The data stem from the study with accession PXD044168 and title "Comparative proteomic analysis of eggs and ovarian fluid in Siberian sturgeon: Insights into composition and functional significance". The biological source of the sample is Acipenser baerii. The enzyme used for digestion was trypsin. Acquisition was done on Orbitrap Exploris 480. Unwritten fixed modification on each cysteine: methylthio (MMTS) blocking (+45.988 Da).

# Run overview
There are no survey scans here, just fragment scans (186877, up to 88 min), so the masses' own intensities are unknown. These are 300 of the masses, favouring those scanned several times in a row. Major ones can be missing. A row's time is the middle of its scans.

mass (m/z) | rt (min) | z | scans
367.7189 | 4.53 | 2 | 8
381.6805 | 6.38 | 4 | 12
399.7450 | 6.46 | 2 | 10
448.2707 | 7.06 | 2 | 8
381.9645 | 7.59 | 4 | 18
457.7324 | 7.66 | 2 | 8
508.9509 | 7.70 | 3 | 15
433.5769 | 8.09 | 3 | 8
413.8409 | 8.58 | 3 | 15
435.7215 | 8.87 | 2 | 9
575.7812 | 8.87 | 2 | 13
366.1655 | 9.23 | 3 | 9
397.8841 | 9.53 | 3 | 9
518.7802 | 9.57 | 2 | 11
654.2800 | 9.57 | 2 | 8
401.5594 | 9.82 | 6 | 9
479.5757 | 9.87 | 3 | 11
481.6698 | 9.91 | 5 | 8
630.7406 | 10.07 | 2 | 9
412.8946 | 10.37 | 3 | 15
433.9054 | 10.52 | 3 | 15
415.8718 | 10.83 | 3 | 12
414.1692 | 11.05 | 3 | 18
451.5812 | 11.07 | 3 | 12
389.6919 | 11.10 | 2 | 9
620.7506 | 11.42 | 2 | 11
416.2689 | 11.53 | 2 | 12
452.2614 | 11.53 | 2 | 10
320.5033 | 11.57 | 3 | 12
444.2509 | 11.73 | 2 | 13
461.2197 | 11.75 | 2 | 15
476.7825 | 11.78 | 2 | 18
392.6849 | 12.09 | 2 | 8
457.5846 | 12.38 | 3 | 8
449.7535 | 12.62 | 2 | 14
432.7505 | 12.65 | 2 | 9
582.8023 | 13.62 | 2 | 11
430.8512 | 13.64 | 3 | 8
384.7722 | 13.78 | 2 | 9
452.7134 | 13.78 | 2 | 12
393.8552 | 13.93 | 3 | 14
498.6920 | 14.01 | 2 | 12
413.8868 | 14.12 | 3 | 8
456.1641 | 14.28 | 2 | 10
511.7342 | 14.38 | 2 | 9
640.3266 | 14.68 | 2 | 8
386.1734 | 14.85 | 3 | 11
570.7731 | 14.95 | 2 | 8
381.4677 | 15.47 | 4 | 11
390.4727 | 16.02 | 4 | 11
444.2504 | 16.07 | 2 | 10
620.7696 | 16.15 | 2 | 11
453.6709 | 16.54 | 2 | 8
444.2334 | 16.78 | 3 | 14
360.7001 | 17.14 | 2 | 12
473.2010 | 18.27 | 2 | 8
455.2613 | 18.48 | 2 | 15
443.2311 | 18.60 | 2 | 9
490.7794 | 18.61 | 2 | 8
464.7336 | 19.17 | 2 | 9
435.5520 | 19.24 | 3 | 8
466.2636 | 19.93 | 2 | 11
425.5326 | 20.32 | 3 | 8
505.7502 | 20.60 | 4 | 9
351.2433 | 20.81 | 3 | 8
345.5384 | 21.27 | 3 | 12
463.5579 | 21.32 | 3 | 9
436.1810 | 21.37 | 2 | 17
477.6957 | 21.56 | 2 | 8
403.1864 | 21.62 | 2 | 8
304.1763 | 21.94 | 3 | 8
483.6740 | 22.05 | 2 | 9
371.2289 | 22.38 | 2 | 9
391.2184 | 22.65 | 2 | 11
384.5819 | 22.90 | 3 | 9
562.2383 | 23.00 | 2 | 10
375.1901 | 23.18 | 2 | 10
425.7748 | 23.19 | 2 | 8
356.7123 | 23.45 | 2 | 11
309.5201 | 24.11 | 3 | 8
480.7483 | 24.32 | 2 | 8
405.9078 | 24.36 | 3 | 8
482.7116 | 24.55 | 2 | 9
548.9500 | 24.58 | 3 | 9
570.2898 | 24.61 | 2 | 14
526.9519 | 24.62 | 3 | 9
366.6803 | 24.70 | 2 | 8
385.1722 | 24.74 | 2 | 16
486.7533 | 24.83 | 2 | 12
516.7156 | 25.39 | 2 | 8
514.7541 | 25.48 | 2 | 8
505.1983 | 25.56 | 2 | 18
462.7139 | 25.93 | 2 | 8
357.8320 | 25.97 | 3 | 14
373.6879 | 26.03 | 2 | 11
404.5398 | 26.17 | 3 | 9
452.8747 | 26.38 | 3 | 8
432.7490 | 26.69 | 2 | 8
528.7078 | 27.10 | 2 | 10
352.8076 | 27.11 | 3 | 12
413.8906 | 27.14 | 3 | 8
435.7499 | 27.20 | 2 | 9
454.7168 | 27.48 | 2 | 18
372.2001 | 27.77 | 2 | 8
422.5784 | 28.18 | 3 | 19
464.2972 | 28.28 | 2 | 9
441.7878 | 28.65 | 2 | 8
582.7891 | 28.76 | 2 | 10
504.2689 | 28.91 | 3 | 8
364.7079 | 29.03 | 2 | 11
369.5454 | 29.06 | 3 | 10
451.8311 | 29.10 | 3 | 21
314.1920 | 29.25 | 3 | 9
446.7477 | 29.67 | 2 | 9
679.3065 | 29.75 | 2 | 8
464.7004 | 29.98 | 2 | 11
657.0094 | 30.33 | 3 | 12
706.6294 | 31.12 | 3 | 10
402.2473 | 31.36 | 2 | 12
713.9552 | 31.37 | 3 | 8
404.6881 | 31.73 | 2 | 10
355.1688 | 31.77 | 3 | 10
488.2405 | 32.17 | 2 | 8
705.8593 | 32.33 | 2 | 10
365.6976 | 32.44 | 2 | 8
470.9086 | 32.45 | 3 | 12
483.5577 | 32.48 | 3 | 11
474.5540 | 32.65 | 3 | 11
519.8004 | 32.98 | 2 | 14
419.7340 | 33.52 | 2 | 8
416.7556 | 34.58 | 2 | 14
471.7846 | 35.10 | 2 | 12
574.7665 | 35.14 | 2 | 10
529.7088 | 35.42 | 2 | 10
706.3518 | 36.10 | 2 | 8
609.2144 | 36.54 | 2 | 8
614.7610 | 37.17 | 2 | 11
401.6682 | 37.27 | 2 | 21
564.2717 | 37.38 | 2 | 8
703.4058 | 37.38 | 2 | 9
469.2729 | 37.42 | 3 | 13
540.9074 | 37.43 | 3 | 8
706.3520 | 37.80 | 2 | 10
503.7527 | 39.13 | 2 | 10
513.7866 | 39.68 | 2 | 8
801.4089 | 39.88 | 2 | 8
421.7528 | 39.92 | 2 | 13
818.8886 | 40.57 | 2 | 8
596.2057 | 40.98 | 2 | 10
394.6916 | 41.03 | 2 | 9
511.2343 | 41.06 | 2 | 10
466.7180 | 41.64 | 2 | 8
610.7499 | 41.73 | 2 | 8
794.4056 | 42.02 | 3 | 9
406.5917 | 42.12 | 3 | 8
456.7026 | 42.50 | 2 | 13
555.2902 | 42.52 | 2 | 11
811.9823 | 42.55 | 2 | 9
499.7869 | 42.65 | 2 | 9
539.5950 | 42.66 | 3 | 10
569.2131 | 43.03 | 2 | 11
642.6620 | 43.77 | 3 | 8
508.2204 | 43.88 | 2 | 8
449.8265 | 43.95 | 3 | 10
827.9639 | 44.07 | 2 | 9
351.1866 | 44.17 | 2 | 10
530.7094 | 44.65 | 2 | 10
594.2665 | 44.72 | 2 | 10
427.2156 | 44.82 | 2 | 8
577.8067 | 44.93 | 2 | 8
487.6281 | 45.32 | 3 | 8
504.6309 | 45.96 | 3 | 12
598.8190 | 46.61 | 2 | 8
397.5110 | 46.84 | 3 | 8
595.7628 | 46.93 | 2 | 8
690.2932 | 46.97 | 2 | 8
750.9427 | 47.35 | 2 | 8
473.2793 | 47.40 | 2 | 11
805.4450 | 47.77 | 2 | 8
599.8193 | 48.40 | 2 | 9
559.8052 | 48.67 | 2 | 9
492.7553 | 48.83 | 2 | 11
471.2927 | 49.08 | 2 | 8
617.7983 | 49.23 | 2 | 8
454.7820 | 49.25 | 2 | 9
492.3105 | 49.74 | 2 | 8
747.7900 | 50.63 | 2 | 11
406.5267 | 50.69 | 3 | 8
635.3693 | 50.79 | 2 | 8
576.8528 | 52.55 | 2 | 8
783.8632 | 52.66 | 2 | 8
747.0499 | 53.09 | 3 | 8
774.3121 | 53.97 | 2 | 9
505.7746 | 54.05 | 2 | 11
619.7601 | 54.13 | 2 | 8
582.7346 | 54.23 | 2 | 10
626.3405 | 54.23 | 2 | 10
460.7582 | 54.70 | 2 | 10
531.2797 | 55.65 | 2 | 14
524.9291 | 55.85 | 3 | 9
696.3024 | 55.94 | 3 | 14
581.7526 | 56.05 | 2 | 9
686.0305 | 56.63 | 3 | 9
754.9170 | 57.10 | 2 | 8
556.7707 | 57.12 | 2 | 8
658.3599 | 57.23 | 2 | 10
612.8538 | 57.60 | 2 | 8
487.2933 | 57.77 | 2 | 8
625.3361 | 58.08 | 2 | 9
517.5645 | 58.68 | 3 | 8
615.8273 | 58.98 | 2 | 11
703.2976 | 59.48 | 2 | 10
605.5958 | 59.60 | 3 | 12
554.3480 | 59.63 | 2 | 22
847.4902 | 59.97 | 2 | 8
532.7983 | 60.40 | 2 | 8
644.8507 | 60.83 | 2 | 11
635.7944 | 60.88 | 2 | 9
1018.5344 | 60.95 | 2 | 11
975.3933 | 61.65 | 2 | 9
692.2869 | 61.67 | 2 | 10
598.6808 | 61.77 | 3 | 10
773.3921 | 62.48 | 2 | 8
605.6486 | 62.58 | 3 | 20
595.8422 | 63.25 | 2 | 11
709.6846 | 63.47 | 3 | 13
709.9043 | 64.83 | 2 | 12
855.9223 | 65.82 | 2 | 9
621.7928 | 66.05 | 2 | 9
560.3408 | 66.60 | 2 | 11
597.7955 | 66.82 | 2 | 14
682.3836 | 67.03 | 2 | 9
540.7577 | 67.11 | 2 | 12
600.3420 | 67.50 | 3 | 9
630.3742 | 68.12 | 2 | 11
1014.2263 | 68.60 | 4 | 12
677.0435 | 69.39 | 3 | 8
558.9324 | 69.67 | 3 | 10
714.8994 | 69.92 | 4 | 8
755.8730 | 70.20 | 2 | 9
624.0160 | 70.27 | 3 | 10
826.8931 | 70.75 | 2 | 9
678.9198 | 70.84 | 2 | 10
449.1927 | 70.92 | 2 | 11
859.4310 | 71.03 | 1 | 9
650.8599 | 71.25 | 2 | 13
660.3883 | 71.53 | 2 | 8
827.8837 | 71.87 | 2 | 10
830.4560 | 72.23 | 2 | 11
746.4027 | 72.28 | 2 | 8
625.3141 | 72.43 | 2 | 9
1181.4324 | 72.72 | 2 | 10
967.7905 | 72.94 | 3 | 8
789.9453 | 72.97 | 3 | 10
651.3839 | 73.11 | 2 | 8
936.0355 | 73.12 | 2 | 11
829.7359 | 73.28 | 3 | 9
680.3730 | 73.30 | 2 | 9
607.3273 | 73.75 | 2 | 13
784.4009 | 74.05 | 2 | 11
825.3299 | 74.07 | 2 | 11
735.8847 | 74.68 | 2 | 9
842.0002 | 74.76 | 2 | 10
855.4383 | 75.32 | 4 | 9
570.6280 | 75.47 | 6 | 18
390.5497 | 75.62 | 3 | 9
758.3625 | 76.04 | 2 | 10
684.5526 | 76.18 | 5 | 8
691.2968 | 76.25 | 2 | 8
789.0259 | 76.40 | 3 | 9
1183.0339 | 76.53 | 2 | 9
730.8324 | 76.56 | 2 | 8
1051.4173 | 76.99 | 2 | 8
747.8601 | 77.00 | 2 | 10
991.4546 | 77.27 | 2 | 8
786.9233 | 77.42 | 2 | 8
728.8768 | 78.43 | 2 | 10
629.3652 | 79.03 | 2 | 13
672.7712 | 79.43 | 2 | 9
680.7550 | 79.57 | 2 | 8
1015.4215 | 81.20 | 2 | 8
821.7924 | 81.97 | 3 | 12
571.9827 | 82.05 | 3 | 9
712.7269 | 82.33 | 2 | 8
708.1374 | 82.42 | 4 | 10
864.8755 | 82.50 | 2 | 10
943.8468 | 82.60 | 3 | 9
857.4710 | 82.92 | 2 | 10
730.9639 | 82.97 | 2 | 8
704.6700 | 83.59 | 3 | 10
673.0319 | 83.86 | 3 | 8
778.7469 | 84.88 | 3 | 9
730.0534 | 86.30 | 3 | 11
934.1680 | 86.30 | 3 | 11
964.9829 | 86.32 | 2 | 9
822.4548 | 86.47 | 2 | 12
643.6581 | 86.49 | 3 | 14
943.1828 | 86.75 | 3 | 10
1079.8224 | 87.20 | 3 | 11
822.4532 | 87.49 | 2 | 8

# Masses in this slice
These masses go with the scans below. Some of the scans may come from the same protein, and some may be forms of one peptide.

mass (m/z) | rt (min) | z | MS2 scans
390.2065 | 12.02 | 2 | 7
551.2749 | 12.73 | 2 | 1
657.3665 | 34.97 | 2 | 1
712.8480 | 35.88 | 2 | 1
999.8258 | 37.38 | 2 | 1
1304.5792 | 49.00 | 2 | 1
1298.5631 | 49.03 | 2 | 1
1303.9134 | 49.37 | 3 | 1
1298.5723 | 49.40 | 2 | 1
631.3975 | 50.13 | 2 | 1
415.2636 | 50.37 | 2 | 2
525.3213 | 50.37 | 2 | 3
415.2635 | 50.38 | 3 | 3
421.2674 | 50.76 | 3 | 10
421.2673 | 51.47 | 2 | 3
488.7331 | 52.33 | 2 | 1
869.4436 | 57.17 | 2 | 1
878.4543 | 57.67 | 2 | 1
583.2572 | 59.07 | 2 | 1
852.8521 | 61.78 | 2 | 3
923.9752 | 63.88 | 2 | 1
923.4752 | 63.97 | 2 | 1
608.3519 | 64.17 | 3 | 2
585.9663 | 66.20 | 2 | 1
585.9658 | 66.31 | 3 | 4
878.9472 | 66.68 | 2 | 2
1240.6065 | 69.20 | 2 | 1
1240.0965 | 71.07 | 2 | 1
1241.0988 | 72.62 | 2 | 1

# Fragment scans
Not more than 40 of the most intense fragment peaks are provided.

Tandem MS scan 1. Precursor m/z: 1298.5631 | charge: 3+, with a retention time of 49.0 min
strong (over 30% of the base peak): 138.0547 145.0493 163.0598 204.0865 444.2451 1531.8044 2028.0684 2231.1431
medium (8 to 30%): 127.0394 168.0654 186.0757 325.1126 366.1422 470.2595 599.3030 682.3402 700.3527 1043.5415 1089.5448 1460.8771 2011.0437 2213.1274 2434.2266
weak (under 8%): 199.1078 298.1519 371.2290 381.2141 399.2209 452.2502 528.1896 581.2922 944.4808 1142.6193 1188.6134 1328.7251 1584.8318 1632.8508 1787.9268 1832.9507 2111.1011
Fragment annotation:
y4	444.2451
y12	1328.7251
b2	199.1078
b4	399.2209
b5	470.2595
b6	599.3030
b7	700.3527
b9	944.4808
b10	1043.5415
b11	1142.6193
b15	1584.8318
b4-H2O	381.2141
b5-H2O	452.2502
b6-H2O	581.2922
b7-H2O	682.3402
a4	371.2290
ox HexNAc fragment	138.0547
ox HexNAc-2H2O	168.0654
ox HexNAc-H2O	186.0757
ox HexNAc	204.0865
ox HexHexNAc	366.1422
ox Hex2HexNAc	528.1896
Y0	2028.0684
Y1	2231.1431
Y2	2434.2266
Candidate peptides:
  TPSIAETPFVVNNTIPAEK carrying about 1865 Da of N-glycan of unsettled composition, taking the precursor as the M+1 isotope peak | 0.90
Protein: ZP-domain containing protein Ig-like domain-containing protein (AOXY_G4408, A0AAD8LT28, Acipenser oxyrinchus)

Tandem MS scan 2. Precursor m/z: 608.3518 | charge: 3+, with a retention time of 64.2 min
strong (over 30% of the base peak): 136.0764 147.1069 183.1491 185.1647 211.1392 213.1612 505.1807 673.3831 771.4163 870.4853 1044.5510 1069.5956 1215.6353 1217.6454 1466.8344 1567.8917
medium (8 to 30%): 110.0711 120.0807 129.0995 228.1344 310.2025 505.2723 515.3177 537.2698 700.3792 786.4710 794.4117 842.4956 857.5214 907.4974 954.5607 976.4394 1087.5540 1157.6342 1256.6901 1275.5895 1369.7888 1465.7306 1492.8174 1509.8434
Fragment annotation: -
Candidate peptides: no peptide assigned

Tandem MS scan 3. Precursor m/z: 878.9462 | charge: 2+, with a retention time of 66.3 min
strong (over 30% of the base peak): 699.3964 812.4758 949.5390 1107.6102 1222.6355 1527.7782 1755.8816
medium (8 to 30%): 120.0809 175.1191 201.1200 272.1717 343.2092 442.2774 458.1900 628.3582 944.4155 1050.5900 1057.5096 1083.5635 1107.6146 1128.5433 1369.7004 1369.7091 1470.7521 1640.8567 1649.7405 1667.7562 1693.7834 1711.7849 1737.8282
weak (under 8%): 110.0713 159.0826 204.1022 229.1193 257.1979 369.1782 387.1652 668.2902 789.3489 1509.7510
Fragment annotation:
y1	175.1191
y2	272.1717
y3	343.2092
y4	442.2774
y5	628.3582
y6	699.3964
y7	812.4758
y8	949.5390
y9	1050.5900
y10	1107.6102
y11	1222.6355
y12	1369.7004
y13	1470.7521
y14	1527.7782
y15	1640.8567
b2	229.1193
b9	944.4155
b10	1057.5096
b11	1128.5433
y14-H2O	1509.7510
b4-H2O	369.1782
b8-H2O	789.3489
prec	1755.8816
imm H	110.0713
imm F	120.0809
Candidate peptides:
  DIGTFDGTHLAWVAPR selected as M+1 | 0.99
Protein: ZP-domain containing protein Ig-like domain-containing protein (AOXY_G4408, A0AAD8LT28, Acipenser oxyrinchus)

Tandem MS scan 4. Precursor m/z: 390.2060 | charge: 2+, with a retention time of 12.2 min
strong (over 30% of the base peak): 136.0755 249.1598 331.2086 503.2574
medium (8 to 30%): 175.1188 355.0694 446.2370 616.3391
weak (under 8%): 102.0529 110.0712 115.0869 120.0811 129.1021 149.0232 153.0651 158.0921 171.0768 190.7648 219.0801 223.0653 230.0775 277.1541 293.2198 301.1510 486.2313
Fragment annotation:
y1	175.1188
y3	331.2086
y4	446.2370
y5	503.2574
y6	616.3391
b2	277.1541
y1-NH3	158.0921
y5-NH3	486.2313
a2	249.1598
int(GN[Deamidated]G)	230.0775
imm Y	136.0755
Candidate peptides:
  YIGN[Deamidated]GVR | 0.99
Protein: ZP-domain containing protein Ig-like domain-containing protein (AOXY_G4408, A0AAD8LT28, Acipenser oxyrinchus)

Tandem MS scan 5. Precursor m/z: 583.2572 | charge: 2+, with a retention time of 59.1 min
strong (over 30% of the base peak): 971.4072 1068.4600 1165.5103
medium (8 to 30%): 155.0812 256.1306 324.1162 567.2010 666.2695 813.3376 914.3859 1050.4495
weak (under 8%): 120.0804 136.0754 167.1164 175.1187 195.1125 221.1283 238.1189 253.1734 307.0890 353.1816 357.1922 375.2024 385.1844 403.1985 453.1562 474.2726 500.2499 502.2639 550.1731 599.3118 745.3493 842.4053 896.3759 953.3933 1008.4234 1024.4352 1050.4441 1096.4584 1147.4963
Fragment annotation:
y1	175.1187
y2	324.1162
y3	453.1562
y4	567.2010
y5	666.2695
y6	813.3376
y7	914.3859
y8	971.4072
y9	1068.4600
b2	195.1125
b4	353.1816
b5	500.2499
b8	842.4053
y2-NH3	307.0890
y4-NH3	550.1731
y7-H2O	896.3759
y8-H2O	953.3933
y9-H2O	1050.4495
a2	167.1164
prec	1165.5103
int(PG)	155.0812
int(PGT-H2O)	238.1189
int(PGT)	256.1306
int(PGTF)	403.1985
int(PGTFV)	502.2639
imm F	120.0804
Candidate peptides:
  PPGTFVNECR | 0.99
Protein: ZP-domain containing protein Ig-like domain-containing protein (AOXY_G4408, A0AAD8LT28, Acipenser oxyrinchus)

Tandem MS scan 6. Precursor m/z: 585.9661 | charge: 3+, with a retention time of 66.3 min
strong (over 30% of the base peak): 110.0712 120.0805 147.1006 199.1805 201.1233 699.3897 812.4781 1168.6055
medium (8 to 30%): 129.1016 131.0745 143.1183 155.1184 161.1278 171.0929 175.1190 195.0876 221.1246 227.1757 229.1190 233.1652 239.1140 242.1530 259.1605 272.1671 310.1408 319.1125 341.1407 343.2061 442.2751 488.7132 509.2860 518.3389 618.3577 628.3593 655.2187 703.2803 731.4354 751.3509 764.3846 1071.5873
Fragment annotation:
y1	175.1190
y2	272.1671
y3	343.2061
y4	442.2751
y5	628.3593
y6	699.3897
y7	812.4781
y14²⁺	764.3846
b2	229.1190
a2	201.1233
int(TH)	239.1140
imm H	110.0712
imm F	120.0805
Candidate peptides:
  DIGTFDGTHLAWVAPR | 0.99
Protein: ZP-domain containing protein Ig-like domain-containing protein (AOXY_G4408, A0AAD8LT28, Acipenser oxyrinchus)

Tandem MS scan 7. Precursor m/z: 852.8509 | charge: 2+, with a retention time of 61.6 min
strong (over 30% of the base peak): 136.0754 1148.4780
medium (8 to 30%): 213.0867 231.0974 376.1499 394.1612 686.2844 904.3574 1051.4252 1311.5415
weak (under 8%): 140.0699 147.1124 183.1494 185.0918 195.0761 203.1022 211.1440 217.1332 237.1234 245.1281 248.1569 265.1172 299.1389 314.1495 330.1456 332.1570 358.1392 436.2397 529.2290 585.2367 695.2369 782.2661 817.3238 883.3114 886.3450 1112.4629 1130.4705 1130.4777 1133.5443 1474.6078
Fragment annotation:
y1	147.1124
y2	248.1569
y4	436.2397
y5	585.2367
y6	686.2844
y7	817.3238
y8	904.3574
y9	1051.4252
y10	1148.4780
y11	1311.5415
y12	1474.6078
b2	231.0974
b3	394.1612
y8-H2O	886.3450
y10-H2O	1130.4705
b2-H2O	213.0867
b3-H2O	376.1499
a2	203.1022
int(PF-CO)	217.1332
int(TY-CO)	237.1234
int(PF)	245.1281
int(TY)	265.1172
imm Y	136.0754
Candidate peptides:
  ETYYPFSMTCSTTK | 0.99
Protein: ZP-domain containing protein Ig-like domain-containing protein (AOXY_G4408, A0AAD8LT28, Acipenser oxyrinchus)

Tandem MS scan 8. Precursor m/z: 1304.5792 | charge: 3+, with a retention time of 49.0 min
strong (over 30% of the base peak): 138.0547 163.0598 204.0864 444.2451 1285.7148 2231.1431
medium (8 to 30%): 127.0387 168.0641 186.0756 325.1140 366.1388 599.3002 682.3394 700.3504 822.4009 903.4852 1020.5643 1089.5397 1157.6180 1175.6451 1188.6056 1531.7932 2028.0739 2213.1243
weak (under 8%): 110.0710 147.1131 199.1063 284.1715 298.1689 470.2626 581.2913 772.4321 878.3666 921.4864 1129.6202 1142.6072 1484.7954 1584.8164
Fragment annotation:
y1	147.1131
y4	444.2451
y7	772.4321
b2	199.1063
b5	470.2626
b6	599.3002
b7	700.3504
b11	1142.6072
b15	1584.8164
b6-H2O	581.2913
b7-H2O	682.3394
ox HexNAc fragment	138.0547
ox HexNAc-2H2O	168.0641
ox HexNAc-H2O	186.0756
ox HexNAc	204.0864
ox HexHexNAc	366.1388
Y0	2028.0739
Y1	2231.1431
Candidate peptides:
  TPSIAETPFVVNNTIPAEK plus an N-glycan near 1882 Da; its composition is open, taking the precursor as the M+2 isotope peak | 0.90
Protein: ZP-domain containing protein Ig-like domain-containing protein (AOXY_G4408, A0AAD8LT28, Acipenser oxyrinchus)

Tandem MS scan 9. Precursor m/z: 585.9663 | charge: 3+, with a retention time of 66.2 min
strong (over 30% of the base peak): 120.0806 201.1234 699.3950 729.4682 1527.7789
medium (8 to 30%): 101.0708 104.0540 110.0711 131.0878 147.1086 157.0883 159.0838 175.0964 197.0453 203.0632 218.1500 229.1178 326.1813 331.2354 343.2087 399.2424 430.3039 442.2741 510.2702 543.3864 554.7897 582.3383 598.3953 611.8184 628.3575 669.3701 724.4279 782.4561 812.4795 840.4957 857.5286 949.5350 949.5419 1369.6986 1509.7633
The same precursor as scan 6 and at about the same time. Recurring here: scan 6's b2, y3, y4, y5, y6 and y7.
Fragment annotation:
y3	343.2087
y4	442.2741
y5	628.3575
y6	699.3950
y7	812.4795
y8	949.5350
y11²⁺	611.8184
y12	1369.6986
y14	1527.7789
b2	229.1178
y3-NH3	326.1813
y14-H2O	1509.7633
a2	201.1234
imm H	110.0711
imm F	120.0806
Candidate peptides:
  DIGTFDGTHLAWVAPR | 0.99
Protein: ZP-domain containing protein Ig-like domain-containing protein (AOXY_G4408, A0AAD8LT28, Acipenser oxyrinchus)

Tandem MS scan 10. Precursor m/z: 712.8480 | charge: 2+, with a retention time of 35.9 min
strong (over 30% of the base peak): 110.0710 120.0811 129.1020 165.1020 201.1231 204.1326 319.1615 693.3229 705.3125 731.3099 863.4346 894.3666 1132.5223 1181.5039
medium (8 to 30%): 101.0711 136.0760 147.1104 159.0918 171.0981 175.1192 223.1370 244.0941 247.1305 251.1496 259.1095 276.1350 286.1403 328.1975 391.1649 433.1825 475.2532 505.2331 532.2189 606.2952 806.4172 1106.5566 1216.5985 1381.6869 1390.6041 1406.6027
Fragment annotation:
y1	147.1104
y2	204.1326
y3	319.1615
y5	475.2532
y6	606.2952
b2	276.1350
b3	391.1649
y1-H2O	129.1020
b2-NH3	259.1095
imm Q	101.0711
imm F	120.0811
Candidate peptides:
  FQDKDIAMGVDGK selected as M+1 | 0.99
Protein: ZP-domain containing protein Ig-like domain-containing protein (AOXY_G4408, A0AAD8LT28, Acipenser oxyrinchus)

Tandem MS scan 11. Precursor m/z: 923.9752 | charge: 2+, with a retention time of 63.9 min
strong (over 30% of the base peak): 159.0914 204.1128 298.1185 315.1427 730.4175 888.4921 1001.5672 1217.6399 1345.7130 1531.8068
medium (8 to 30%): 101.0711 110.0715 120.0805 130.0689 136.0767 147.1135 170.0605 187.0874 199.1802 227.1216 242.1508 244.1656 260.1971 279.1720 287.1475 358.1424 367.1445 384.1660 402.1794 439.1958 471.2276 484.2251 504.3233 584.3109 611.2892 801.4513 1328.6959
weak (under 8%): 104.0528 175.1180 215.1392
Fragment annotation:
y1	147.1135
y2	260.1971
y4	504.3233
y6	730.4175
y7	801.4513
y8	888.4921
y9	1001.5672
y11	1217.6399
y12	1345.7130
y14	1531.8068
b2	315.1427
b3	402.1794
y12-NH3	1328.6959
b2-NH3	298.1185
b3-H2O	384.1660
b4-NH3	484.2251
b5-H2O	611.2892
a2	287.1475
int(PEM)	358.1424
int(PEMI)	471.2276
int(PEMIL)	584.3109
imm Q	101.0711
imm M	104.0528
imm W	159.0914
Candidate peptides:
  WQSVQSEISAPEMILK selected as M+1 | 0.99
Protein: Signal peptidase complex subunit 1 (Spcs1, A0AAD8D032, Acipenser oxyrinchus)

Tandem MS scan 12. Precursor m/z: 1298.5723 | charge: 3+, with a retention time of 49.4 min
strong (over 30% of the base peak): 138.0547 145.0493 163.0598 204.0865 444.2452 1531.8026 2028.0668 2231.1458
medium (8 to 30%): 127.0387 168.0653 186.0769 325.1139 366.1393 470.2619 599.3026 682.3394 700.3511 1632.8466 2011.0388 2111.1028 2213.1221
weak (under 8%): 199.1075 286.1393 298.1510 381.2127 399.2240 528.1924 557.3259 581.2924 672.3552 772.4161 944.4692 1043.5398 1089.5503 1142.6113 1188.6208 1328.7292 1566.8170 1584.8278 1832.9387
Fragment annotation:
y4	444.2452
y5	557.3259
y7	772.4161
y12	1328.7292
b2	199.1075
b3	286.1393
b4	399.2240
b5	470.2619
b6	599.3026
b7	700.3511
b9	944.4692
b10	1043.5398
b11	1142.6113
b15	1584.8278
b4-H2O	381.2127
b6-H2O	581.2924
b7-H2O	682.3394
b15-H2O	1566.8170
a7	672.3552
ox HexNAc fragment	138.0547
ox HexNAc-2H2O	168.0653
ox HexNAc-H2O	186.0769
ox HexNAc	204.0865
ox HexHexNAc	366.1393
ox Hex2HexNAc	528.1924
Y0	2028.0668
Y1	2231.1458
Candidate peptides:
  TPSIAETPFVVN[Glycan:HexNAc2Hex9]NTIPAEK selected as M+1 | 0.90
Protein: ZP-domain containing protein Ig-like domain-containing protein (AOXY_G4408, A0AAD8LT28, Acipenser oxyrinchus)

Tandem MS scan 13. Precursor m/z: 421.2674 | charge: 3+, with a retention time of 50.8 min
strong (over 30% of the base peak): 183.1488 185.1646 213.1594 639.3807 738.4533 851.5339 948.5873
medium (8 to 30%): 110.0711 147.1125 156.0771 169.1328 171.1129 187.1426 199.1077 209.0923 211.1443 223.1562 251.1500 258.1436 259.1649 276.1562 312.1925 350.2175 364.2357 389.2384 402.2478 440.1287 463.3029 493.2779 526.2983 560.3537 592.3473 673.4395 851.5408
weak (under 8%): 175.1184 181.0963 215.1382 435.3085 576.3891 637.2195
Fragment annotation:
y1	147.1125
y2	276.1562
y3	389.2384
y4	526.2983
y5	639.3807
y6	738.4533
y7	851.5339
y8	948.5873
b2	213.1594
y2-H2O	258.1436
a2	185.1646
int(TP-CO)	171.1129
int(TP-H2O)	181.0963
int(PL-CO)	183.1488
int(LT-CO)	187.1426
int(TP)	199.1077
int(PL)	211.1443
int(LT)	215.1382
int(LH-CO)	223.1562
int(LH)	251.1500
int(LTP)	312.1925
int(VLH)	350.2175
int(LHI)	364.2357
int(LVLH)	463.3029
int(LHIE)	493.2779
int(PLVLH)	560.3537
int(PLVLHI)	673.4395
imm H	110.0711
Candidate peptides:
  VLTPLVLHIEK | 0.99
Protein: ZP-domain containing protein Ig-like domain-containing protein (AOXY_G4408, A0AAD8LT28, Acipenser oxyrinchus)

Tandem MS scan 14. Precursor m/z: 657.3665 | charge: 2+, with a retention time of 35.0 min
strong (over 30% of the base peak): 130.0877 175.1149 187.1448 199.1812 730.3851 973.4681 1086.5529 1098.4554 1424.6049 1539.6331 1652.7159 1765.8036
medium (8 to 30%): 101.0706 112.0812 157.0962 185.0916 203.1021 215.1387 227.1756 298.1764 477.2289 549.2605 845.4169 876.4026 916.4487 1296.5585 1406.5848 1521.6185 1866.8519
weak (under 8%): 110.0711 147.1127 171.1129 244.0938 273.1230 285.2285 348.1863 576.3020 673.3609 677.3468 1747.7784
Fragment annotation:
y6	673.3609
y7	730.3851
y8	845.4169
y9	916.4487
y10	973.4681
y11	1086.5529
b2	227.1756
a2	199.1812
int(GAD)	244.0938
Candidate peptides:
  LLIGADGPNSTVR selected as M+1 | 0.99
Protein: Ubiquinone biosynthesis monooxygenase COQ6, mitochondrial (COQ6, A0A444UDJ5, Acipenser ruthenus)

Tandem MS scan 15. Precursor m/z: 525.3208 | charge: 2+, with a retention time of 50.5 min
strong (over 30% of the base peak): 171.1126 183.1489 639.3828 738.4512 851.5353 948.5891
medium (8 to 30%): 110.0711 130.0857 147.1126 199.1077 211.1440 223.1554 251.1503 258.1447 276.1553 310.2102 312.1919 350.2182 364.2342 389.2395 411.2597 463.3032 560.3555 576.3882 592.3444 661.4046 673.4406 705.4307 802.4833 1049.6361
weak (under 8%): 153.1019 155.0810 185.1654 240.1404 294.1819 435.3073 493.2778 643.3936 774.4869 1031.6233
Relative to scan 13, the neutral mass is about 212.15 Da lighter. The peaks in common include scan 13's y1, y2, y3, y5, y6, y7 and y8.
Fragment annotation:
y1	147.1126
y2	276.1553
y3	389.2395
y5	639.3828
y6	738.4512
y7	851.5353
y8	948.5891
b2	199.1077
b3	312.1919
b4	411.2597
b6	661.4046
b7	774.4869
y1-NH3	130.0857
y2-H2O	258.1447
b3-H2O	294.1819
b6-H2O	643.3936
a2	171.1126
prec	1049.6361
int(PL-CO)	183.1489
int(PL)	211.1440
int(LH-CO)	223.1554
int(LH)	251.1503
int(PLV)	310.2102
int(VLH)	350.2182
int(LHI)	364.2342
int(LVLH)	463.3032
int(LHIE)	493.2778
int(PLVLH)	560.3555
int(PLVLHI)	673.4406
imm H	110.0711
Candidate peptides:
  TPLVLHIEK | 0.99
Protein: ZP-domain containing protein Ig-like domain-containing protein (AOXY_G4408, A0AAD8LT28, Acipenser oxyrinchus)

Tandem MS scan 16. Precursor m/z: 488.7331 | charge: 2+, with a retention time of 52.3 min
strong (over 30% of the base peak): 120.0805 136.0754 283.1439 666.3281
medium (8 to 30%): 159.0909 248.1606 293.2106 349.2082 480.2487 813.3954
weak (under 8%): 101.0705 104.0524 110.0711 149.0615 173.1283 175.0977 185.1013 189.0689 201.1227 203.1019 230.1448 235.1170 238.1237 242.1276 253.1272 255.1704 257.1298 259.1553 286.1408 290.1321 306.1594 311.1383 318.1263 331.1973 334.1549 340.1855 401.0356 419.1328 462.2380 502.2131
Fragment annotation:
y2	248.1606
y3	349.2082
y4	480.2487
y5	666.3281
y6	813.3954
b2	311.1383
y3-H2O	331.1973
y4-H2O	462.2380
a2	283.1439
int(TT)	203.1019
int(WM-CO)	290.1321
int(FW-CO)	306.1594
int(WM)	318.1263
int(FW)	334.1549
imm M	104.0524
imm F	120.0805
imm Y	136.0754
imm W	159.0909
Candidate peptides:
  YFWMTTK | 0.99
Protein: ZP-domain containing protein Ig-like domain-containing protein (AOXY_G4408, A0AAD8LT28, Acipenser oxyrinchus)

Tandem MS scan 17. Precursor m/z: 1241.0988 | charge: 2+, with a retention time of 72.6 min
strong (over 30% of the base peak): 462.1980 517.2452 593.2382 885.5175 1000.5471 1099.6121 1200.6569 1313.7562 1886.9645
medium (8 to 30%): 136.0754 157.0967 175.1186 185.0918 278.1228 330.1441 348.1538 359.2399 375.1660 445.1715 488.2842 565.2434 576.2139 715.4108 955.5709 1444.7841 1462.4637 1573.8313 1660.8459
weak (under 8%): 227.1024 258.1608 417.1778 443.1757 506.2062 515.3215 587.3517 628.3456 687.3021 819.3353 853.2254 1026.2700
Fragment annotation:
y1	175.1186
y3	359.2399
y4	488.2842
y5	587.3517
y6	715.4108
y8	885.5175
y9	1000.5471
y10	1099.6121
y11	1200.6569
y12	1313.7562
y13	1444.7841
y14	1573.8313
y15	1660.8459
y17	1886.9645
b2	185.0918
b3	348.1538
b4	462.1980
b5	593.2382
b7	819.3353
b3-H2O	330.1441
b4-NH3	445.1715
b5-NH3	576.2139
a2	157.0967
a5	565.2434
int(PE)	227.1024
int(PYN)	375.1660
int(PESE)	443.1757
int(PYNM)	506.2062
int(PESEML)	687.3021
imm Y	136.0754
Candidate peptides:
  SPYNMPESEMLTVN[Deamidated]GIQVEAIR selected as M+2 | 0.90
Protein: ZP-domain containing protein Ig-like domain-containing protein (AOXY_G4408, A0AAD8LT28, Acipenser oxyrinchus)

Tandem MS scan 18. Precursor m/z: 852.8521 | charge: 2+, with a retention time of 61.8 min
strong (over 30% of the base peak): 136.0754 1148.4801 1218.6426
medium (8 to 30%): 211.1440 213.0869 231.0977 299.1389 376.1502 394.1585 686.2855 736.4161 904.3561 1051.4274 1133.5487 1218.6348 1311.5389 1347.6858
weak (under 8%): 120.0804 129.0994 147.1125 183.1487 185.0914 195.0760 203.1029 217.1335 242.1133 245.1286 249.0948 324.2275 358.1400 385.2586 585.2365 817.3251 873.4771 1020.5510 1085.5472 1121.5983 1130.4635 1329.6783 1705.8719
Same precursor as scan 7 and at about the same time. Recurring here: that scan's y1, y5, y6, y7, y8, y9, y10 and y11.
Fragment annotation:
y1	147.1125
y5	585.2365
y6	686.2855
y7	817.3251
y8	904.3561
y9	1051.4274
y10	1148.4801
y11	1311.5389
b2	231.0977
b3	394.1585
y10-H2O	1130.4635
b2-H2O	213.0869
b3-H2O	376.1502
a2	203.1029
int(PF-CO)	217.1335
int(PF)	245.1286
imm F	120.0804
imm Y	136.0754
Candidate peptides:
  ETYYPFSMTCSTTK | 0.99
Protein: ZP-domain containing protein Ig-like domain-containing protein (AOXY_G4408, A0AAD8LT28, Acipenser oxyrinchus)

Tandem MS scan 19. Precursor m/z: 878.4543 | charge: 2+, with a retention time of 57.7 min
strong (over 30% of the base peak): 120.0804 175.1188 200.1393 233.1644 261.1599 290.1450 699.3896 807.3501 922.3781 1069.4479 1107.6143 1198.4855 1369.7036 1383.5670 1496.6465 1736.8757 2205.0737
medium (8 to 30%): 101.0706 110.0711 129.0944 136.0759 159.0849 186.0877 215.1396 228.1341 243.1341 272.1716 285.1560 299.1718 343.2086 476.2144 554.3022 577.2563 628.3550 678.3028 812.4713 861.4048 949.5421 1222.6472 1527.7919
Same neutral mass as scan 9, at another charge, but 9 min earlier. Shared peaks include scan 9's y3, y5, y6, y7, y8, y12 and y14.
Fragment annotation:
y1	175.1188
y2	272.1716
y3	343.2086
y5	628.3550
y6	699.3896
y7	812.4713
y8	949.5421
y10	1107.6143
y10²⁺	554.3022
y11	1222.6472
y12	1369.7036
y14	1527.7919
b8	807.3501
imm H	110.0711
imm F	120.0804
Candidate peptides:
  DIGTFDGTHLAWVAPR | 0.90
Protein: ZP-domain containing protein Ig-like domain-containing protein (AOXY_G4408, A0AAD8LT28, Acipenser oxyrinchus)

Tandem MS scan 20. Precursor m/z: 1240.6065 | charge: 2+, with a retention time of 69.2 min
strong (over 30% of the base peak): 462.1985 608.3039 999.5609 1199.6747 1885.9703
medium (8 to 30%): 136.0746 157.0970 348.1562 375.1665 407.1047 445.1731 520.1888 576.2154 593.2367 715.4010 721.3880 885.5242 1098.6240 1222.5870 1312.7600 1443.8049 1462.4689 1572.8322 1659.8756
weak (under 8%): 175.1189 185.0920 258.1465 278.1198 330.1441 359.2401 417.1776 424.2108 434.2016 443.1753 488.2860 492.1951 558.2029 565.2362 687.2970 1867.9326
Fragment annotation:
y1	175.1189
y3	359.2401
y4	488.2860
y6	715.4010
y8	885.5242
y9	999.5609
y10	1098.6240
y11	1199.6747
y12	1312.7600
y13	1443.8049
y14	1572.8322
y15	1659.8756
y17	1885.9703
b2	185.0920
b3	348.1562
b4	462.1985
b5	593.2367
b3-H2O	330.1441
b4-NH3	445.1731
b5-NH3	576.2154
a2	157.0970
a4	434.2016
int(PYN)	375.1665
int(PESE)	443.1753
imm Y	136.0746
Candidate peptides:
  SPYNMPESEMLTVNGIQVEAIR selected as M+2 | 0.99
Protein: ZP-domain containing protein Ig-like domain-containing protein (AOXY_G4408, A0AAD8LT28, Acipenser oxyrinchus)

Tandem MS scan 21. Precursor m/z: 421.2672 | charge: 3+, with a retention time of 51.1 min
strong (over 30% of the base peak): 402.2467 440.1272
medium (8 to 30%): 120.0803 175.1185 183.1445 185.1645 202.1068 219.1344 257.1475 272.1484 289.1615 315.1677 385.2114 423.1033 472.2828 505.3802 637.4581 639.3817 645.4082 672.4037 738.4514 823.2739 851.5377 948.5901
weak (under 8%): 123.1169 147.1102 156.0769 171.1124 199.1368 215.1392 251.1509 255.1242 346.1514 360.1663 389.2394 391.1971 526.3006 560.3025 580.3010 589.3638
The same precursor as scan 13 and at about the same time. The peaks in common include scan 13's y1, y3, y4, y5, y6, y7 and y8.
Fragment annotation:
y1	147.1102
y3	389.2394
y4	526.3006
y5	639.3817
y6	738.4514
y7	851.5377
y8	948.5901
a2	185.1645
Candidate peptides:
  VLTPLVLHIEK | 0.99
Protein: ZP-domain containing protein Ig-like domain-containing protein (AOXY_G4408, A0AAD8LT28, Acipenser oxyrinchus)

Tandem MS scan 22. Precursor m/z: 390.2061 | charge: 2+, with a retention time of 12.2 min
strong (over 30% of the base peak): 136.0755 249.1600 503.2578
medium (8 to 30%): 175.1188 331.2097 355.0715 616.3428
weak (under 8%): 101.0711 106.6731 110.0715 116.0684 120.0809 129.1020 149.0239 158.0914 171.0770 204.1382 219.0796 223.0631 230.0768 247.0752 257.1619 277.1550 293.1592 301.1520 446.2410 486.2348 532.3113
The same precursor as scan 4 and at about the same time. Recurring here: that scan's b2, y1, y3, y4, y5 and y6.
Fragment annotation:
y1	175.1188
y3	331.2097
y4	446.2410
y5	503.2578
y6	616.3428
b2	277.1550
y1-NH3	158.0914
y2-NH3	257.1619
y5-NH3	486.2348
a2	249.1600
int(GN[Deamidated]G)	230.0768
imm Y	136.0755
Candidate peptides:
  YIGN[Deamidated]GVR | 0.99
Protein: ZP-domain containing protein Ig-like domain-containing protein (AOXY_G4408, A0AAD8LT28, Acipenser oxyrinchus)

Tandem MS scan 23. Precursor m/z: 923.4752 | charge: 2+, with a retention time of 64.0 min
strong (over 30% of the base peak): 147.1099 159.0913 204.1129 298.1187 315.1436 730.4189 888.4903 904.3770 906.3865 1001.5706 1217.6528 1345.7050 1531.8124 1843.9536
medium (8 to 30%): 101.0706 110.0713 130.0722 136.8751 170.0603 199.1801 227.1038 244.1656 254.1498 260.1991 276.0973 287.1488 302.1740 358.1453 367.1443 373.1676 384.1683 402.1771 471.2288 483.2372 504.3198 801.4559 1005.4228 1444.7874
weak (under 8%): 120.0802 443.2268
Fragment annotation:
y1	147.1099
y2	260.1991
y4	504.3198
y6	730.4189
y7	801.4559
y8	888.4903
y9	1001.5706
y11	1217.6528
y12	1345.7050
y13	1444.7874
y14	1531.8124
b2	315.1436
b3	402.1771
b2-NH3	298.1187
b3-H2O	384.1683
b4-H2O	483.2372
a2	287.1488
int(PE)	227.1038
int(PEM)	358.1453
int(QSVQ)	443.2268
int(PEMI)	471.2288
imm Q	101.0706
imm W	159.0913
Candidate peptides:
  WQSVQSEISAPEMILK | 0.99
Protein: Signal peptidase complex subunit 1 (Spcs1, A0AAD8D032, Acipenser oxyrinchus)

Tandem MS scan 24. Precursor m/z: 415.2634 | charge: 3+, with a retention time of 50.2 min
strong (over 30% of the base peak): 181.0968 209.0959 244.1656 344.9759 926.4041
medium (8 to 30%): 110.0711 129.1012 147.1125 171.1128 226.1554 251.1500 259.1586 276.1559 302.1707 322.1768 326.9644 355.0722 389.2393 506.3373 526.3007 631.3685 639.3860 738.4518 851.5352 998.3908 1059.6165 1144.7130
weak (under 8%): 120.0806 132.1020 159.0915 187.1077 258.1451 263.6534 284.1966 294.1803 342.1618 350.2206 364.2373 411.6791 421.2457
Compared with scan 21, this peptide measures about 18.01 Da lighter. Shared peaks include scan 21's y1, y3, y4, y5, y6 and y7.
Fragment annotation:
y1	147.1125
y2	276.1559
y3	389.2393
y4	526.3007
y4²⁺	263.6534
y5	639.3860
y6	738.4518
y7	851.5352
y10	1144.7130
b5	506.3373
y1-H2O	129.1012
y2-H2O	258.1451
int(LT[Dehydrated]P)	294.1803
int(VLH)	350.2206
int(LHI)	364.2373
imm H	110.0711
Candidate peptides:
  VLT[Dehydrated]PLVLHIEK | 0.85
Protein: ZP-domain containing protein Ig-like domain-containing protein (AOXY_G4408, A0AAD8LT28, Acipenser oxyrinchus)

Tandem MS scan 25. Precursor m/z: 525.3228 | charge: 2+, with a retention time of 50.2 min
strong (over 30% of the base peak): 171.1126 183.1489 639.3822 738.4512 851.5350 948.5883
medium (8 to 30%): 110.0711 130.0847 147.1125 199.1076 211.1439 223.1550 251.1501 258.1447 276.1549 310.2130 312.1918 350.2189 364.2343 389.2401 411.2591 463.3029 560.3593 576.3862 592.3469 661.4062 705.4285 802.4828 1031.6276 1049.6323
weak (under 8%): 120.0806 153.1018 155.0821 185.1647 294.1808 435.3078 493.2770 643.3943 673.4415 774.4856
Same precursor as scan 15 and at about the same time. The peaks in common include scan 15's b7, y1, y2, y3, y5, y6, y7 and y8.
Fragment annotation:
y1	147.1125
y2	276.1549
y3	389.2401
y5	639.3822
y6	738.4512
y7	851.5350
y8	948.5883
b2	199.1076
b3	312.1918
b4	411.2591
b6	661.4062
b7	774.4856
y1-NH3	130.0847
y2-H2O	258.1447
b3-H2O	294.1808
b6-H2O	643.3943
a2	171.1126
prec	1049.6323
int(PL-CO)	183.1489
int(PL)	211.1439
int(LH-CO)	223.1550
int(LH)	251.1501
int(PLV)	310.2130
int(VLH)	350.2189
int(LHI)	364.2343
int(LVLH)	463.3029
int(LHIE)	493.2770
int(PLVLH)	560.3593
int(PLVLHI)	673.4415
imm H	110.0711
Candidate peptides:
  TPLVLHIEK | 0.99
Protein: ZP-domain containing protein Ig-like domain-containing protein (AOXY_G4408, A0AAD8LT28, Acipenser oxyrinchus)

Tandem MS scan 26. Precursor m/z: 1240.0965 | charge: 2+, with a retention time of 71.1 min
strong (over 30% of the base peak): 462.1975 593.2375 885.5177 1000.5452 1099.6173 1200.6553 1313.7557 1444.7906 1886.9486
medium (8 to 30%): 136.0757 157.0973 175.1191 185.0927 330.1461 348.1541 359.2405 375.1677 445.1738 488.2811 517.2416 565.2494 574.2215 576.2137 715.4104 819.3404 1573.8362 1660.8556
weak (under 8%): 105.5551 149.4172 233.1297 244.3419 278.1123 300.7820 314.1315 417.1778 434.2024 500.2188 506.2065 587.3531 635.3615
Fragment annotation:
y1	175.1191
y3	359.2405
y4	488.2811
y5	587.3531
y6	715.4104
y8	885.5177
y9	1000.5452
y10	1099.6173
y11	1200.6553
y12	1313.7557
y13	1444.7906
y14	1573.8362
y15	1660.8556
y17	1886.9486
b2	185.0927
b3	348.1541
b4	462.1975
b5	593.2375
b7	819.3404
b3-H2O	330.1461
b4-NH3	445.1738
b5-NH3	576.2137
a2	157.0973
a4	434.2024
int(YN)	278.1123
int(PYN)	375.1677
int(PYNM)	506.2065
int(PESEM)	574.2215
imm Y	136.0757
Candidate peptides:
  SPYNMPESEMLTVN[Deamidated]GIQVEAIR | 0.99
Protein: ZP-domain containing protein Ig-like domain-containing protein (AOXY_G4408, A0AAD8LT28, Acipenser oxyrinchus)

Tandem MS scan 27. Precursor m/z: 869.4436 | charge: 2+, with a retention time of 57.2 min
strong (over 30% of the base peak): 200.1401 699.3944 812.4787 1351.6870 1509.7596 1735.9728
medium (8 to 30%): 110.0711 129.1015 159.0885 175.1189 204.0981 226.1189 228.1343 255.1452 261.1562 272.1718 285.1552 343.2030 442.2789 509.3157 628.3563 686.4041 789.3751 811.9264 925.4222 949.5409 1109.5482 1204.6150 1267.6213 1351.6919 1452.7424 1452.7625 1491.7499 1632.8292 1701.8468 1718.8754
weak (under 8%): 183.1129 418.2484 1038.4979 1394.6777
Fragment annotation:
y1	175.1189
y2	272.1718
y4	442.2789
y5	628.3563
y6	699.3944
y7	812.4787
y8	949.5409
y11	1204.6150
y12	1351.6919
y13	1452.7424
y14	1509.7596
y15²⁺	811.9264
y2-NH3	255.1452
y14-H2O	1491.7499
imm H	110.0711
Candidate peptides:
  DIGTFD[Dehydrated]GTHLAWVAPR | 0.50
  DIGTFDGT[Dehydrated]HLAWVAPR | 0.40
The doubt is over which residue is modified.
Protein: ZP-domain containing protein Ig-like domain-containing protein (AOXY_G4408, A0AAD8LT28, Acipenser oxyrinchus)

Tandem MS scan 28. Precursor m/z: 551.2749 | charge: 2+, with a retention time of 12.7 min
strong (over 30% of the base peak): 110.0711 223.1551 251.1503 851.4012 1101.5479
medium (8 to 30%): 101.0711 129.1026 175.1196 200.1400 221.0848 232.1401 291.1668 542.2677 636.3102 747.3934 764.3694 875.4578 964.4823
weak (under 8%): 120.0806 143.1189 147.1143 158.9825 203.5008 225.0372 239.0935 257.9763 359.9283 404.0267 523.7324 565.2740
Fragment annotation:
y1	175.1196
y2	232.1401
y5	565.2740
y6	636.3102
y7	764.3694
y8	851.4012
y9	964.4823
b2	251.1503
a2	223.1551
prec-H2O²⁺	542.2677
prec	1101.5479
imm Q	101.0711
imm H	110.0711
imm F	120.0806
Candidate peptides:
  HLSQAAFDGR | 0.99
Protein: Ubiquinone biosynthesis monooxygenase COQ6, mitochondrial (COQ6, A0A444UDJ5, Acipenser ruthenus)

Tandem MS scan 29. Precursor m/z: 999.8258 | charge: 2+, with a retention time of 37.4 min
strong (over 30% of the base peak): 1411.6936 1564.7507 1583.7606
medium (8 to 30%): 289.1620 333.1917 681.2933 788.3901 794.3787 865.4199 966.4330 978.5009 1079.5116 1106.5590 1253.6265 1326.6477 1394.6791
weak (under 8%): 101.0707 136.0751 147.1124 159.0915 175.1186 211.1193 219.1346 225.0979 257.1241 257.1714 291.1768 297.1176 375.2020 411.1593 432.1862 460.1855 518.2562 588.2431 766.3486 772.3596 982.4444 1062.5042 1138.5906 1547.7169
Fragment annotation: -
Candidate peptides: no reliable match

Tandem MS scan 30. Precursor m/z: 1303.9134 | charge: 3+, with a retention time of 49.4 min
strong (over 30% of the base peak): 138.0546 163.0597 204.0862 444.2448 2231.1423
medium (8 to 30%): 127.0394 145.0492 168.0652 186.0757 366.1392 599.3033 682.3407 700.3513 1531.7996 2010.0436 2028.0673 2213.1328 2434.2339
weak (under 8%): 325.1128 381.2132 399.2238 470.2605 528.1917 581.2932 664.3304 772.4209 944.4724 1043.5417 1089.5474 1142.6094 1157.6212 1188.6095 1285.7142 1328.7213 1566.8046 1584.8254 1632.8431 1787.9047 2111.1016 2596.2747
Fragment annotation:
y4	444.2448
y7	772.4209
y12	1328.7213
b4	399.2238
b5	470.2605
b6	599.3033
b7	700.3513
b9	944.4724
b10	1043.5417
b11	1142.6094
b15	1584.8254
b4-H2O	381.2132
b6-H2O	581.2932
b7-H2O	682.3407
b15-H2O	1566.8046
ox HexNAc fragment	138.0546
ox HexNAc-2H2O	168.0652
ox HexNAc-H2O	186.0757
ox HexNAc	204.0862
ox HexHexNAc	366.1392
ox Hex2HexNAc	528.1917
Y0	2028.0673
Y1	2231.1423
Y2	2434.2339
Y3	2596.2747
Candidate peptides:
  TPSIAETPFVVNNTIPAEK, glycosylated (about 1882 Da of glycan, composition uncertain) | 0.90
Protein: ZP-domain containing protein Ig-like domain-containing protein (AOXY_G4408, A0AAD8LT28, Acipenser oxyrinchus)

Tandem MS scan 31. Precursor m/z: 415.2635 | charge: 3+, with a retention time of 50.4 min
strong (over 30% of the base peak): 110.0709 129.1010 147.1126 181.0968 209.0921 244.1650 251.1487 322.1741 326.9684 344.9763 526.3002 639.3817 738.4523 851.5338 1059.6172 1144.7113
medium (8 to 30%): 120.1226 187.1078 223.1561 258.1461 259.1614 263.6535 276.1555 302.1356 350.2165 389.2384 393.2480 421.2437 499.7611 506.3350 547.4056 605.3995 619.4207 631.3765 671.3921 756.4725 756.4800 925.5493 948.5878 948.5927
Same precursor as scan 24 and at about the same time. Shared peaks include scan 24's y2, y3, y4, y4²⁺, y5, y6, y7 and y10.
Fragment annotation:
y1	147.1126
y2	276.1555
y3	389.2384
y4	526.3002
y4²⁺	263.6535
y5	639.3817
y6	738.4523
y7	851.5338
y8	948.5878
y10	1144.7113
b4	393.2480
b5	506.3350
b6	605.3995
y1-H2O	129.1010
y2-H2O	258.1461
int(T[Dehydrated]P)	181.0968
int(LH-CO)	223.1561
int(LH)	251.1487
int(VLH)	350.2165
imm H	110.0709
Candidate peptides:
  VLT[Dehydrated]PLVLHIEK | 0.85
Protein: ZP-domain containing protein Ig-like domain-containing protein (AOXY_G4408, A0AAD8LT28, Acipenser oxyrinchus)

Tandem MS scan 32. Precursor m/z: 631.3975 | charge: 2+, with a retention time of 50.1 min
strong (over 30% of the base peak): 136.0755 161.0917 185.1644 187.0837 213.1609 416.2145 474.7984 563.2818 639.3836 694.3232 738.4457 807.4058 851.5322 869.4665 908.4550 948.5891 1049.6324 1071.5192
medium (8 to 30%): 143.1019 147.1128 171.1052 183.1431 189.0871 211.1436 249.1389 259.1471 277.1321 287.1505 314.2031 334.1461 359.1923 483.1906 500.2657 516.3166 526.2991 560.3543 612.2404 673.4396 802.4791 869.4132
The same neutral mass as scan 13, in a different charge state. The peaks in common include that scan's b2, y1, y4, y5, y6, y7 and y8.
Fragment annotation:
y1	147.1128
y4	526.2991
y5	639.3836
y6	738.4457
y7	851.5322
y8	948.5891
y8²⁺	474.7984
y9	1049.6324
b2	213.1609
b3	314.2031
y9-H2O²⁺	516.3166
a2	185.1644
int(PLVLH)	560.3543
int(PLVLHI)	673.4396
Candidate peptides:
  VLTPLVLHIEK | 0.99
Protein: ZP-domain containing protein Ig-like domain-containing protein (AOXY_G4408, A0AAD8LT28, Acipenser oxyrinchus)

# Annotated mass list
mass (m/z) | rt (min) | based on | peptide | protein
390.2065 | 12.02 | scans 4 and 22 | YIGN[Deamidated]GVR | ZP-domain containing protein Ig-like domain-containing protein (A0AAD8LT28)
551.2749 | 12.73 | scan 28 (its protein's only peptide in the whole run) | HLSQAAFDGR | COQ6 (rests on one peptide)
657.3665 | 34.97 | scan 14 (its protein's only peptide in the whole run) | LLIGADGPNSTVR selected as M+1 | COQ6 (rests on one peptide)
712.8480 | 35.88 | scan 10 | FQDKDIAMGVDGK selected as M+1 | ZP-domain containing protein Ig-like domain-containing protein (A0AAD8LT28)
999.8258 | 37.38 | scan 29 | no label | -
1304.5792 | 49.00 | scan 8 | TPSIAETPFVVNNTIPAEK carrying about 1882 Da of N-glycan of unsettled composition, taking the precursor as the M+2 isotope peak | ZP-domain containing protein Ig-like domain-containing protein (A0AAD8LT28)
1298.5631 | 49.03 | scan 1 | TPSIAETPFVVNNTIPAEK carrying about 1865 Da of N-glycan of unsettled composition, taking the precursor as the M+1 isotope peak | ZP-domain containing protein Ig-like domain-containing protein (A0AAD8LT28)
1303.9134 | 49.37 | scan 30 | TPSIAETPFVVNNTIPAEK, glycosylated (about 1882 Da of glycan, composition uncertain) | ZP-domain containing protein Ig-like domain-containing protein (A0AAD8LT28)
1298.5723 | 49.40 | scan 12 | TPSIAETPFVVN[Glycan:HexNAc2Hex9]NTIPAEK selected as M+1 | ZP-domain containing protein Ig-like domain-containing protein (A0AAD8LT28)
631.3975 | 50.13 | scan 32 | VLTPLVLHIEK | ZP-domain containing protein Ig-like domain-containing protein (A0AAD8LT28)
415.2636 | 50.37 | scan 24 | VLT[Dehydrated]PLVLHIEK | ZP-domain containing protein Ig-like domain-containing protein (A0AAD8LT28)
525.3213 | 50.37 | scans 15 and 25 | TPLVLHIEK | ZP-domain containing protein Ig-like domain-containing protein (A0AAD8LT28)
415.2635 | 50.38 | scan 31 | VLT[Dehydrated]PLVLHIEK | ZP-domain containing protein Ig-like domain-containing protein (A0AAD8LT28)
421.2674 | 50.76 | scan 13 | VLTPLVLHIEK | ZP-domain containing protein Ig-like domain-containing protein (A0AAD8LT28)
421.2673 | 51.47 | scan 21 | VLTPLVLHIEK | ZP-domain containing protein Ig-like domain-containing protein (A0AAD8LT28)
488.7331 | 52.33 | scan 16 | YFWMTTK | ZP-domain containing protein Ig-like domain-containing protein (A0AAD8LT28)
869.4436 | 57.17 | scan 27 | DIGTFD[Dehydrated]GTHLAWVAPR (site uncertain) | ZP-domain containing protein Ig-like domain-containing protein (A0AAD8LT28)
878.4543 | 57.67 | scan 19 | DIGTFDGTHLAWVAPR | ZP-domain containing protein Ig-like domain-containing protein (A0AAD8LT28)
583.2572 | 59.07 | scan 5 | PPGTFVNECR | ZP-domain containing protein Ig-like domain-containing protein (A0AAD8LT28)
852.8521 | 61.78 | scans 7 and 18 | ETYYPFSMTCSTTK | ZP-domain containing protein Ig-like domain-containing protein (A0AAD8LT28)
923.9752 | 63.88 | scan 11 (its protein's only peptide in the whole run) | WQSVQSEISAPEMILK selected as M+1 | Spcs1 (rests on one peptide)
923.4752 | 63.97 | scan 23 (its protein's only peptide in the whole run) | WQSVQSEISAPEMILK | Spcs1 (rests on one peptide)
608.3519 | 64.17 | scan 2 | no label | -
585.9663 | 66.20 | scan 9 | DIGTFDGTHLAWVAPR | ZP-domain containing protein Ig-like domain-containing protein (A0AAD8LT28)
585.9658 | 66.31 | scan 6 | DIGTFDGTHLAWVAPR | ZP-domain containing protein Ig-like domain-containing protein (A0AAD8LT28)
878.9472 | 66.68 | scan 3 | DIGTFDGTHLAWVAPR selected as M+1 | ZP-domain containing protein Ig-like domain-containing protein (A0AAD8LT28)
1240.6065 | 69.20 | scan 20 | SPYNMPESEMLTVNGIQVEAIR selected as M+2 | ZP-domain containing protein Ig-like domain-containing protein (A0AAD8LT28)
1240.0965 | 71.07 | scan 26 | SPYNMPESEMLTVN[Deamidated]GIQVEAIR | ZP-domain containing protein Ig-like domain-containing protein (A0AAD8LT28)
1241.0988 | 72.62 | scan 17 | SPYNMPESEMLTVN[Deamidated]GIQVEAIR selected as M+2 | ZP-domain containing protein Ig-like domain-containing protein (A0AAD8LT28)

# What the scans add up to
- Scans 1, 3, 4, 5, 6, 7, 8, 9, 10, 12, 13, 15, 16, 17, 18, 19, 20, 21, 22, 24, 25, 26, 27, 30, 31 and 32: 10 peptides of ZP-domain containing protein Ig-like domain-containing protein (AOXY_G4408, A0AAD8LT28, Acipenser oxyrinchus). These scans cover residues 24-33, 36-42, 118-131, 192-213, 221-260, 335-353 and 417-423 of its 468 residues.
- Scans 14 and 28: 2 peptides of Ubiquinone biosynthesis monooxygenase COQ6, mitochondrial (COQ6, A0A444UDJ5, Acipenser ruthenus). These scans cover residues 159-171 and 327-336 of its 403 residues.